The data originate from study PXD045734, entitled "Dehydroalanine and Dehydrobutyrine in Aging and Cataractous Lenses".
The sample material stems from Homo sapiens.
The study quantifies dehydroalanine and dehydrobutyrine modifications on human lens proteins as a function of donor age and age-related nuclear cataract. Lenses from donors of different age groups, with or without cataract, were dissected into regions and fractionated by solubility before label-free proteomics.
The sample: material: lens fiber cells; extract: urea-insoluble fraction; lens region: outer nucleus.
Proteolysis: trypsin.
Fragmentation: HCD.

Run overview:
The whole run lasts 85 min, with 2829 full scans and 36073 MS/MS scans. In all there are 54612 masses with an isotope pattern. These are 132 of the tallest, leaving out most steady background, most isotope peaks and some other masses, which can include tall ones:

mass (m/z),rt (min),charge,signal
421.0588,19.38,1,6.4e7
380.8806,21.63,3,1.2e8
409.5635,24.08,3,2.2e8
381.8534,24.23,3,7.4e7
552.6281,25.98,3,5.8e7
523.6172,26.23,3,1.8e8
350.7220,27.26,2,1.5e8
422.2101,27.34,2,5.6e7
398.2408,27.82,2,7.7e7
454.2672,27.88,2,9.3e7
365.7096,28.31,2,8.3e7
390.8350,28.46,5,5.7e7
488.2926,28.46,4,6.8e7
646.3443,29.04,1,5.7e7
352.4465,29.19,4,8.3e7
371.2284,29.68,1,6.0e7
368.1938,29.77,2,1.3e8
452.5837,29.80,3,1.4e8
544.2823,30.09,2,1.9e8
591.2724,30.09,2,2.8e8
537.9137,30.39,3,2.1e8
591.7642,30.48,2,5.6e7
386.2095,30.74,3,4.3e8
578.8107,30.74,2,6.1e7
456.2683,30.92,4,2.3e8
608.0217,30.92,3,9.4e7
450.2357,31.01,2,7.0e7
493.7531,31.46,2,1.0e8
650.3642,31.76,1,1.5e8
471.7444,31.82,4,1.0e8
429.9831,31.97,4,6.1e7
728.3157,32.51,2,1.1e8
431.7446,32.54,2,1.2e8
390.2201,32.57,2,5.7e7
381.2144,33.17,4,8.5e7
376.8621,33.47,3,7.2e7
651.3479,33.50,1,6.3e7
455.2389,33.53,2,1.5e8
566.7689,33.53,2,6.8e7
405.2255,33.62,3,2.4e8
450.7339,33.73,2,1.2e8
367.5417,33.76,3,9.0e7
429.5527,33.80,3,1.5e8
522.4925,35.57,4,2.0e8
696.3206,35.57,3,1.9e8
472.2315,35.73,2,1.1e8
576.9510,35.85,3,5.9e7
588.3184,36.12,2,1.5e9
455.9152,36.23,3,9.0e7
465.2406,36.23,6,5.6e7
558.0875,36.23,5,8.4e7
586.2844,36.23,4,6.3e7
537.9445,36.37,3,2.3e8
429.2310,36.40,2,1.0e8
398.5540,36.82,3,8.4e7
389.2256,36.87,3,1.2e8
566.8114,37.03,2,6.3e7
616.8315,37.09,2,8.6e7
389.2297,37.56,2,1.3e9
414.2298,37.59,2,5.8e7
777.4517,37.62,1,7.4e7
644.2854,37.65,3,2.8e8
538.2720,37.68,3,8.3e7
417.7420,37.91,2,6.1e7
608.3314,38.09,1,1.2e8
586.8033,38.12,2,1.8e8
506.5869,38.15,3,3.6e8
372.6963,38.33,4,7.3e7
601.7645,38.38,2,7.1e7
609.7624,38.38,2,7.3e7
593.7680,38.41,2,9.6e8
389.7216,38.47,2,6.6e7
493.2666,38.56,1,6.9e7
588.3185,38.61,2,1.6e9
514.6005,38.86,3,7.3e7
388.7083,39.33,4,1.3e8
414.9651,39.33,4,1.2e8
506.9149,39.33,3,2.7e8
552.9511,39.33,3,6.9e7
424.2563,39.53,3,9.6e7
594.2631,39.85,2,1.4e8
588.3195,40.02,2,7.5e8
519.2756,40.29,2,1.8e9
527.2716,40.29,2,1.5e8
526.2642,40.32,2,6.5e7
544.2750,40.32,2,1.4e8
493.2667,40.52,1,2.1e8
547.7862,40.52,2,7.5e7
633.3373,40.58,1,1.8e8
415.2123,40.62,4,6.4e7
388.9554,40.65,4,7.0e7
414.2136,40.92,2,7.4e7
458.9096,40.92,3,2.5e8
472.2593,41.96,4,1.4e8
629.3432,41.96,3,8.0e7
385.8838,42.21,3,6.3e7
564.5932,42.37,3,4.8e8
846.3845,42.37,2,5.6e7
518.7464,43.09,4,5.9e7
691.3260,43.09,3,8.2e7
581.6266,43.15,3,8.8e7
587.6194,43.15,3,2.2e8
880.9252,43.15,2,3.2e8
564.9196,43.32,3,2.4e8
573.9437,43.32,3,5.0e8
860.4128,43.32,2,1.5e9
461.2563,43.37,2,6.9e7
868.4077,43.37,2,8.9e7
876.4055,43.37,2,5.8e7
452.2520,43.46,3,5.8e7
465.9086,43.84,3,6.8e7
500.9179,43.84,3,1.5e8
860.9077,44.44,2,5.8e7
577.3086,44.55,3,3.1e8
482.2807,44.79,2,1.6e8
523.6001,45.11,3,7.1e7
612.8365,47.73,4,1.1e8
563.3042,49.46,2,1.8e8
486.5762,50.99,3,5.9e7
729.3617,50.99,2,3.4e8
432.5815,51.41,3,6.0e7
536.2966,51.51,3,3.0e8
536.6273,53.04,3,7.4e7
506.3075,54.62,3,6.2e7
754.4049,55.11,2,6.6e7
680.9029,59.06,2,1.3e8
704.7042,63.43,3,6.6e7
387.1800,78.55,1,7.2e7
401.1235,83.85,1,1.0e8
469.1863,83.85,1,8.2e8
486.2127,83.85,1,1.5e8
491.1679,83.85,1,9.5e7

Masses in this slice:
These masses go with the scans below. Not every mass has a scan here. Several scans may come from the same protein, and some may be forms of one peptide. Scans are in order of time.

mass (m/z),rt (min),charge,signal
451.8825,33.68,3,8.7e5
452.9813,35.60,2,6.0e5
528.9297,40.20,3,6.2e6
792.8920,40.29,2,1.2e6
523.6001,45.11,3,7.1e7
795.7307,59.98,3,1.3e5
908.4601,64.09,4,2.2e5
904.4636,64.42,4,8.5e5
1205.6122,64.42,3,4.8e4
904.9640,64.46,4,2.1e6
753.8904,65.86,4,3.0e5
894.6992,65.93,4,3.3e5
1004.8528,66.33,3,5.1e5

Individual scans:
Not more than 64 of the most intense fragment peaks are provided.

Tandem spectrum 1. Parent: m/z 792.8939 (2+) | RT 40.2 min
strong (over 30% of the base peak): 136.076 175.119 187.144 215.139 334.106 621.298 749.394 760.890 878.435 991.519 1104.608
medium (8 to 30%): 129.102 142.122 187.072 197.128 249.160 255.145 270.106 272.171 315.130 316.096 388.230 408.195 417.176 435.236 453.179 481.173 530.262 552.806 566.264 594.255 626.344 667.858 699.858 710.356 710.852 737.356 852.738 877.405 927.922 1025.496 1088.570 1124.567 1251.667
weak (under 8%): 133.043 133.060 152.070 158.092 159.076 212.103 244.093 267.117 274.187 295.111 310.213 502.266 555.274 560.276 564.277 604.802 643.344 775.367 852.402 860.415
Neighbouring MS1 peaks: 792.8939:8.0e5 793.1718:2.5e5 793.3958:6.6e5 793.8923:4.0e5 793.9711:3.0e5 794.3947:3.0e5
Ranking: {"GEM(ox)FILEKGEYPR": "very high, 99%"}
Protein: Beta-crystallin B1 (CRYBB1, P53674)
Assignments: 175.119 (y1); 272.171 (y2); 435.236 (y3); 564.277 (y4); 621.298 (y5); 749.394 (y6); 878.435 (y7); 991.519 (y8); 1104.608 (y9); 552.806 (y9²⁺); 1251.667 (y10); 626.344 (y10²⁺); 699.858 (y11²⁺); 187.072 (b2); 334.106 (b3); 481.173 (b4); 594.255 (b5); 158.092 (y1-NH3); 255.145 (y2-NH3); 667.858 (y11-CH4SO²⁺); 270.106 (b3-CH4SO); 316.096 (b3-H2O); 417.176 (b4-CH4SO); 530.262 (b5-CH4SO); 643.344 (b6-CH4SO); 159.076 (a2); 453.179 (a4); 566.264 (a5); 760.890 (precursor-CH4SO²⁺); 267.117 (internal M(ox)F-CO); 295.111 (internal M(ox)F); 408.195 (internal M(ox)FI); 136.076 (imm(Y))

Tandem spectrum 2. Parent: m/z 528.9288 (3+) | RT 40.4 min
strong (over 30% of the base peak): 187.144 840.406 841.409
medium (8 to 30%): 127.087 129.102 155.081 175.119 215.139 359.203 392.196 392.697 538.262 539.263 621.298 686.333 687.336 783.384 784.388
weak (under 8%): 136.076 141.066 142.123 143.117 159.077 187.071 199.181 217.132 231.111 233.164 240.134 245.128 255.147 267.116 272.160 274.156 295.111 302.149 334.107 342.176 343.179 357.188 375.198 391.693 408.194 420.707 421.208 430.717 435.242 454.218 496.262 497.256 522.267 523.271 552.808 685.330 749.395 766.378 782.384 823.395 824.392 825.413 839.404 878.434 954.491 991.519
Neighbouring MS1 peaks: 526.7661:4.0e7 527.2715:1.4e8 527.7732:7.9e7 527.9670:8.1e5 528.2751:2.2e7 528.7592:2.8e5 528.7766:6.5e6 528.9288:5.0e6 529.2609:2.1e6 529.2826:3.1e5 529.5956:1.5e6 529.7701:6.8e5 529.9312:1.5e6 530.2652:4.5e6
The same neutral mass as scan 1, at another charge and at about the same time. Recurring here: scan 1's b2, b3, y1, y5, y6, y7, y8 and y9²⁺.
Ranking: {"GEM(ox)FILEKGEYPR": "high, 90%"}
Protein: Beta-crystallin B1 (CRYBB1, P53674)
Assignments: 175.119 (y1); 621.298 (y5); 749.395 (y6); 375.198 (y6²⁺); 878.434 (y7); 991.519 (y8); 496.262 (y8²⁺); 552.808 (y9²⁺); 187.071 (b2); 334.107 (b3); 255.147 (y2-NH3); 302.149 (y5-H2O²⁺); 430.717 (y7-H2O²⁺); 159.077 (a2); 136.076 (imm(Y))

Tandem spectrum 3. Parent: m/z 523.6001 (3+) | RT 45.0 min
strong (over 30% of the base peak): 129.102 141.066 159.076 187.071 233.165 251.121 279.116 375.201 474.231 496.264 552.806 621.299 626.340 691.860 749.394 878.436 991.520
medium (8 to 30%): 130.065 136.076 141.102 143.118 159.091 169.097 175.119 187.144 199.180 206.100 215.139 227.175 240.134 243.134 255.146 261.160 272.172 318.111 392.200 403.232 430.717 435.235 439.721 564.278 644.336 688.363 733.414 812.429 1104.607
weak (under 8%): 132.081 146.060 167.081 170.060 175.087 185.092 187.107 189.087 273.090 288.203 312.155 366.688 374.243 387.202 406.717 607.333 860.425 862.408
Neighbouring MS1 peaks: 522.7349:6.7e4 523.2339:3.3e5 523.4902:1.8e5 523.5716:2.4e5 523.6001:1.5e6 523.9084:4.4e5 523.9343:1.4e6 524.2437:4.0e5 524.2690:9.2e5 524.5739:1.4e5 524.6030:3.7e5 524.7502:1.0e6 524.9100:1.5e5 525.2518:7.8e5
Compared with scan 2, this peptide measures about 15.99 Da lighter. The peaks in common include that scan's y1, y5, y6, y6²⁺, y7, y8, y8²⁺ and y9²⁺.
Ranking: {"GEMFILEKGEYPR": "very high, 99%"}
Protein: Beta-crystallin B1 (CRYBB1, P53674)
Assignments: 175.119 (y1); 272.172 (y2); 435.235 (y3); 564.278 (y4); 621.299 (y5); 749.394 (y6); 375.201 (y6²⁺); 878.436 (y7); 439.721 (y7²⁺); 991.520 (y8); 496.264 (y8²⁺); 1104.607 (y9); 552.806 (y9²⁺); 626.340 (y10²⁺); 691.860 (y11²⁺); 187.071 (b2); 318.111 (b3); 255.146 (y2-NH3); 366.688 (y6-NH3²⁺); 860.425 (y7-H2O); 430.717 (y7-H2O²⁺); 159.076 (a2); 199.180 (internal IL-CO); 215.139 (internal LE-CO); 227.175 (internal IL); 233.165 (internal FI-CO); 243.134 (internal LE); 251.121 (internal MF-CO); 261.160 (internal FI); 279.116 (internal MF); 374.243 (internal FIL); 392.200 (internal MFI); 136.076 (imm(Y))

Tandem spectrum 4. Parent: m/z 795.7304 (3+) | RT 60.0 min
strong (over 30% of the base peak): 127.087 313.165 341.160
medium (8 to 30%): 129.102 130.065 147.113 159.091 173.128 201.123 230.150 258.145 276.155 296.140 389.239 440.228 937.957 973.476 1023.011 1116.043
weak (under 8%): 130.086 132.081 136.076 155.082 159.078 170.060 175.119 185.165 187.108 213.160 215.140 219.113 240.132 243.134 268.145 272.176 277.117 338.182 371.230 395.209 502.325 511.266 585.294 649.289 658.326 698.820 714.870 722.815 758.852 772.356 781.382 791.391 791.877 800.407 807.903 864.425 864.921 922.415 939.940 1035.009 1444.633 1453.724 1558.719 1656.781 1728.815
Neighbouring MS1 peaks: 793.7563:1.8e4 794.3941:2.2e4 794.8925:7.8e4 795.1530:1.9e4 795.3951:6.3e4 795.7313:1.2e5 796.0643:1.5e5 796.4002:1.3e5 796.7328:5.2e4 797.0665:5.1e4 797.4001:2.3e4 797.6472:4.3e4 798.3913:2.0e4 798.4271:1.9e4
Ranking: {"GPWVAFEQSNFRGEMFILEK": "high, 90%"}
Protein: Beta-crystallin B1 (CRYBB1, P53674)
Assignments: 147.113 (y1); 276.155 (y2); 389.239 (y3); 502.325 (y4); 864.425 (y14²⁺); 937.957 (y15²⁺); 973.476 (y16²⁺); 1023.011 (y17²⁺); 1116.043 (y18²⁺); 155.082 (b2); 341.160 (b3); 440.228 (b4); 511.266 (b5); 129.102 (y1-H2O); 130.086 (y1-NH3); 258.145 (y2-H2O); 371.230 (y3-H2O); 1453.724 (y12-NH3); 791.391 (y13-NH3²⁺); 127.087 (a2); 313.165 (a3); 215.140 (internal LE-CO); 219.113 (internal AF); 243.134 (internal LE); 277.117 (internal FE); 159.091 (imm(W))

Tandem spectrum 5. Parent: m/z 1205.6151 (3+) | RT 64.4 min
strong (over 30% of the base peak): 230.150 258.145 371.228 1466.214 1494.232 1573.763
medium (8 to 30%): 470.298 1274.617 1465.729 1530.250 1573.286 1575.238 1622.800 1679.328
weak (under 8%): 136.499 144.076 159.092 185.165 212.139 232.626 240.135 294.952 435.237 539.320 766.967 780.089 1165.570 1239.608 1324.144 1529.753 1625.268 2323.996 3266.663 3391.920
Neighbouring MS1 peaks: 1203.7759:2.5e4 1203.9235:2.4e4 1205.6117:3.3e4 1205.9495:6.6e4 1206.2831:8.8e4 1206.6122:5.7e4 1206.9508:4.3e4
Ranking: {"(cam)-SIIVSAGPWVAFEQSNFRGEMFILEKGEYPR": "very low, 35%"}
Protein: Beta-crystallin B1 (CRYBB1, P53674), if the peptide is right
Assignments: 435.237 (y3); 1165.570 (y19²⁺); 1274.617 (y21²⁺); 1324.144 (y22²⁺); 1465.729 (y24²⁺); 1494.232 (y25²⁺); 1529.753 (y26²⁺); 1573.286 (y27²⁺); 1622.800 (y28²⁺); 1679.328 (y29²⁺); 258.145 (b2); 371.228 (b3); 470.298 (b4); 240.135 (b2-H2O); 539.320 (b5-H2O); 230.150 (a2); 159.092 (imm(W)); 1530.250 (y26²⁺+i)

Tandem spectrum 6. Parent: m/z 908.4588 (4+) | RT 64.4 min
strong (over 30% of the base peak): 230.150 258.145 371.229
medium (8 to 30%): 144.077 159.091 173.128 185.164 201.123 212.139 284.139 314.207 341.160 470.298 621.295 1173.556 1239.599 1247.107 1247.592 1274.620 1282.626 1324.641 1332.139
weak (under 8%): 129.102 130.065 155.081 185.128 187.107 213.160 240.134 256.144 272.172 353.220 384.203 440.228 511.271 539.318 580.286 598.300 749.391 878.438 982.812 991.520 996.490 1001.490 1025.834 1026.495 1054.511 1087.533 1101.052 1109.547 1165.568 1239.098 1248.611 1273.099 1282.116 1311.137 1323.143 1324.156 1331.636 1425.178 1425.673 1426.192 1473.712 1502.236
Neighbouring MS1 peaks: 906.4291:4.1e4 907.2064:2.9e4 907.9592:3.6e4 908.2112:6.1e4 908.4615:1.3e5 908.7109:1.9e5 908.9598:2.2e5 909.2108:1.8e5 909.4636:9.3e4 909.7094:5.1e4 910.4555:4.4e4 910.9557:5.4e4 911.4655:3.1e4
Ranking: {"(cam)-SIIVSAGPW(ox)VAFEQSNFRGEMFILEKGEYPR": "very low, 35%", "(cam)-SIIVSAGPWVAFEQSNFRGEM(ox)FILEKGEYPR": "very low, 20%", "(cam)-SIIVSAGP(ox)WVAFEQSNFRGEMFILEKGEYPR": "very low, 15%"}
Protein: Beta-crystallin B1 (CRYBB1, P53674), if the peptide is right
Assignments, assuming the first: 272.172 (y2); 621.295 (y5); 749.391 (y6); 878.438 (y7); 991.520 (y8); 1101.052 (y18²⁺); 1165.568 (y19²⁺); 1239.098 (y20²⁺); 1274.620 (y21²⁺); 1324.156 (y22²⁺); 1425.178 (y23²⁺); 1473.712 (y24²⁺); 982.812 (y24³⁺); 1502.236 (y25²⁺); 1054.511 (y27³⁺); 1087.533 (y28³⁺); 258.145 (b2); 371.229 (b3); 470.298 (b4); 240.134 (b2-H2O); 353.220 (b3-H2O); 539.318 (b5-H2O); 230.150 (a2); 155.081 (internal GP); 185.164 (internal IV-CO); 187.107 (internal VS); 213.160 (internal IV); 159.091 (imm(W)); 1239.599 (y20²⁺+i); 1425.673 (y23²⁺+i)

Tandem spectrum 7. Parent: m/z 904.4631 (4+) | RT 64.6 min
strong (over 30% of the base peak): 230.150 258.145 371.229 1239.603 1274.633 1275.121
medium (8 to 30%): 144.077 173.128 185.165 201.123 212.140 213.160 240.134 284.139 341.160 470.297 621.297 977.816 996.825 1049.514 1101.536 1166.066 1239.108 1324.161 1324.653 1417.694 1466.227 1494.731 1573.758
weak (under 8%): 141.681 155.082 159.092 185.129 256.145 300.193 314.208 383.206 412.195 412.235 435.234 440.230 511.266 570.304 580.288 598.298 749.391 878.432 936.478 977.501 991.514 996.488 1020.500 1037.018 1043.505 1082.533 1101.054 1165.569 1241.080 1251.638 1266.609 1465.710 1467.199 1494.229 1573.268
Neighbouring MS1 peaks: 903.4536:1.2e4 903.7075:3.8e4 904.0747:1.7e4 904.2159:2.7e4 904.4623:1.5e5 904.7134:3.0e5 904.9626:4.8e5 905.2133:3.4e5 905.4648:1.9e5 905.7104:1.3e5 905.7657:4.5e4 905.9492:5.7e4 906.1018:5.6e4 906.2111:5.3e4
Relative to scan 3, this peptide measures about 2046.04 Da heavier. The peaks in common include scan 3's y3, y5, y6, y7 and y8.
Ranking: {"(cam)-SIIVSAGPWVAFEQSNFRGEMFILEKGEYPR": "moderate, 70%"}
Protein: Beta-crystallin B1 (CRYBB1, P53674), if the peptide is right
Assignments: 435.234 (y3); 621.297 (y5); 749.391 (y6); 878.432 (y7); 991.514 (y8); 936.478 (y15²⁺); 1037.018 (y17²⁺); 1101.054 (y18²⁺); 1165.569 (y19²⁺); 1239.108 (y20²⁺); 1274.633 (y21²⁺); 1324.161 (y22²⁺); 1465.710 (y24²⁺); 1494.229 (y25²⁺); 996.488 (y25³⁺); 1573.268 (y27²⁺); 258.145 (b2); 371.229 (b3); 470.297 (b4); 1494.731 (y12-NH3); 240.134 (b2-H2O); 230.150 (a2); 155.082 (internal GP); 185.165 (internal IV-CO); 213.160 (internal IV); 256.145 (internal PW-CO); 284.139 (internal PW); 300.193 (internal IVS); 341.160 (internal GPW); 383.206 (internal PWV); 412.195 (internal AGPW); 440.230 (internal GPWV); 159.092 (imm(W)); 996.825 (y25³⁺+i); 1166.066 (y19²⁺+i); 1239.603 (y20²⁺+i); 1324.653 (y22²⁺+i); 1573.758 (y27²⁺+i)

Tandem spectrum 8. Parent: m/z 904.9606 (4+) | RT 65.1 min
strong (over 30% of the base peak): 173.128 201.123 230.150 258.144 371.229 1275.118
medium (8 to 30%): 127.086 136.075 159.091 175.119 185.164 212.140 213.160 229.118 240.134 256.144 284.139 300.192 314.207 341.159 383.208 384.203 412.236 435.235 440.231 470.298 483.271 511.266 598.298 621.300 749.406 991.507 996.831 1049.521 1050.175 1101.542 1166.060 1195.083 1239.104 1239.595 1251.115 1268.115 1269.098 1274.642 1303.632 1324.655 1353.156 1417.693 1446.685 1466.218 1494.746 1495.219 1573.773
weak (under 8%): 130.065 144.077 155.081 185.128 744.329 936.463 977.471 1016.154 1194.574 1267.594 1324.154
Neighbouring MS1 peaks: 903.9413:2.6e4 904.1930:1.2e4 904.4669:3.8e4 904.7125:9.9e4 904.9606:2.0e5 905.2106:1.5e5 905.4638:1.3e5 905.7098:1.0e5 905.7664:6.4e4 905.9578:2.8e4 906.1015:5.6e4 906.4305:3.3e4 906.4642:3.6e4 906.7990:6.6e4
Ranking: none found

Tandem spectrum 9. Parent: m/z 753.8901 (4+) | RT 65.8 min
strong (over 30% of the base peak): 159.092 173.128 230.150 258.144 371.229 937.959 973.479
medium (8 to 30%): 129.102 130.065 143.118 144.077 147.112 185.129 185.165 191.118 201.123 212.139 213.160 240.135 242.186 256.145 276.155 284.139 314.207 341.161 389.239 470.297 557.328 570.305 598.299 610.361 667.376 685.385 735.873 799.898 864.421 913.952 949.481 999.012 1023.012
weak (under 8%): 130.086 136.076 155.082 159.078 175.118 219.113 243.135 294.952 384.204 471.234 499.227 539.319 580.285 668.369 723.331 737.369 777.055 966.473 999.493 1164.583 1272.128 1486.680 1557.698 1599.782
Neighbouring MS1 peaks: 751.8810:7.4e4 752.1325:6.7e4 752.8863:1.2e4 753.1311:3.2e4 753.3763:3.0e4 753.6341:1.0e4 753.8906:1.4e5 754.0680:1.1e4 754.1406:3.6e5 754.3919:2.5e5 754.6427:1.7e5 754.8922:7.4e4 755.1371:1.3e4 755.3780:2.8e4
Ranking: not identified

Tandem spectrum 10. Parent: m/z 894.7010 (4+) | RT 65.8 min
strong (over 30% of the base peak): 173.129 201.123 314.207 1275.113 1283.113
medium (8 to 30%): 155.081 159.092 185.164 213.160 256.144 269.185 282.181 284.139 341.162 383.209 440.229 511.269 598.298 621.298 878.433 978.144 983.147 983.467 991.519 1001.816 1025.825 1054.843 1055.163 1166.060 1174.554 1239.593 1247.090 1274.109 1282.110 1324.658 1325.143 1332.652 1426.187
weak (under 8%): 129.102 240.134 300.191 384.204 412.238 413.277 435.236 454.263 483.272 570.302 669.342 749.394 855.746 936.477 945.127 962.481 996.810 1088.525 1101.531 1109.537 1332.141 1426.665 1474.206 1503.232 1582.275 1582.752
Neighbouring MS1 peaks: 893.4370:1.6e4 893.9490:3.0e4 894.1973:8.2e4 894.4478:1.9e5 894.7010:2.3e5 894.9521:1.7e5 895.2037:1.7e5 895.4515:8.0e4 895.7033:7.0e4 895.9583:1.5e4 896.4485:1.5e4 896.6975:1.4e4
Ranking: {"SIIVSAGPWVAFEQSN(deam)FRGEM(ox)FILEKGEYPR selected as M+1": "moderate, 65%", "SIIVSAGPWVAFEQ(deam)SNFRGEM(ox)FILEKGEYPR selected as M+1": "very low, 25%"}
Protein: Beta-crystallin B1 (CRYBB1, P53674)
Assignments, assuming the first: 435.236 (y3); 621.298 (y5); 749.394 (y6); 878.433 (y7); 991.519 (y8); 1109.537 (y18²⁺); 1283.113 (y21²⁺); 855.746 (y21³⁺); 1332.652 (y22²⁺); 1474.206 (y24²⁺); 983.147 (y24³⁺); 1025.825 (y26³⁺); 1054.843 (y27³⁺); 201.123 (b2); 314.207 (b3); 413.277 (b4); 1274.109 (y21-H2O²⁺); 173.129 (a2); 155.081 (internal GP); 185.164 (internal IV-CO); 213.160 (internal IV); 256.144 (internal PW-CO); 282.181 (internal IVS-H2O); 284.139 (internal PW); 300.191 (internal IVS); 341.162 (internal GPW); 383.209 (internal PWV); 440.229 (internal GPWV); 159.092 (imm(W))

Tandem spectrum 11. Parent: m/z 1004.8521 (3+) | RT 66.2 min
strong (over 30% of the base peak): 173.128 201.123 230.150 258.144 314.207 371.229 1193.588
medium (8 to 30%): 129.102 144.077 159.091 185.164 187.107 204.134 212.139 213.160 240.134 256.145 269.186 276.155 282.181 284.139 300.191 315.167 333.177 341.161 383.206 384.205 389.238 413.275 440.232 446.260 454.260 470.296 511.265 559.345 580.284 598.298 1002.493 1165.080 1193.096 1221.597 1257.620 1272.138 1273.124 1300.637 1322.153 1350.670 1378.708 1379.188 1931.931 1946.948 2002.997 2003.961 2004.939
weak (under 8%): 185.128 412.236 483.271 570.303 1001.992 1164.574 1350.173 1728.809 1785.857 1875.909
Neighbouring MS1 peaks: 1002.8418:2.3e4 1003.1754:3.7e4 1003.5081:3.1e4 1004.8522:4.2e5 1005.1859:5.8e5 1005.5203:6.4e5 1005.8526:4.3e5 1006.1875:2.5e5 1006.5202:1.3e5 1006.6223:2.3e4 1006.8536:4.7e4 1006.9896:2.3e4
Ranking: unidentified

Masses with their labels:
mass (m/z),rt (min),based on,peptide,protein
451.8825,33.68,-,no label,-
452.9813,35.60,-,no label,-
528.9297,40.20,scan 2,GEM(ox)FILEKGEYPR,CRYBB1
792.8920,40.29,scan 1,GEM(ox)FILEKGEYPR,CRYBB1
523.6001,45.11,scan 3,GEMFILEKGEYPR,CRYBB1
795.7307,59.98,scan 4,GPWVAFEQSNFRGEMFILEK,CRYBB1
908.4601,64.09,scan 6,(cam)-SIIVSAGPW(ox)VAFEQSNFRGEMFILEKGEYPR (only a guess),"CRYBB1, if the peptide is right"
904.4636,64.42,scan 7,(cam)-SIIVSAGPWVAFEQSNFRGEMFILEKGEYPR (uncertain),"CRYBB1, if the peptide is right"
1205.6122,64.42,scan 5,(cam)-SIIVSAGPWVAFEQSNFRGEMFILEKGEYPR (only a guess),"CRYBB1, if the peptide is right"
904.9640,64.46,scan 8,no label,-
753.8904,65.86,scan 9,no label,-
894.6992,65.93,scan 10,SIIVSAGPWVAFEQSN(deam)FRGEM(ox)FILEKGEYPR selected as M+1 (uncertain),CRYBB1
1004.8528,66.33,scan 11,no label,-

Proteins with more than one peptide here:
- Scans 1, 2, 3, 4 and 10: 3 peptides of Beta-crystallin B1 (CRYBB1, P53674). These scans cover residues 93-123 of its 252 residues. Scans 5, 6 and 7 may belong here too.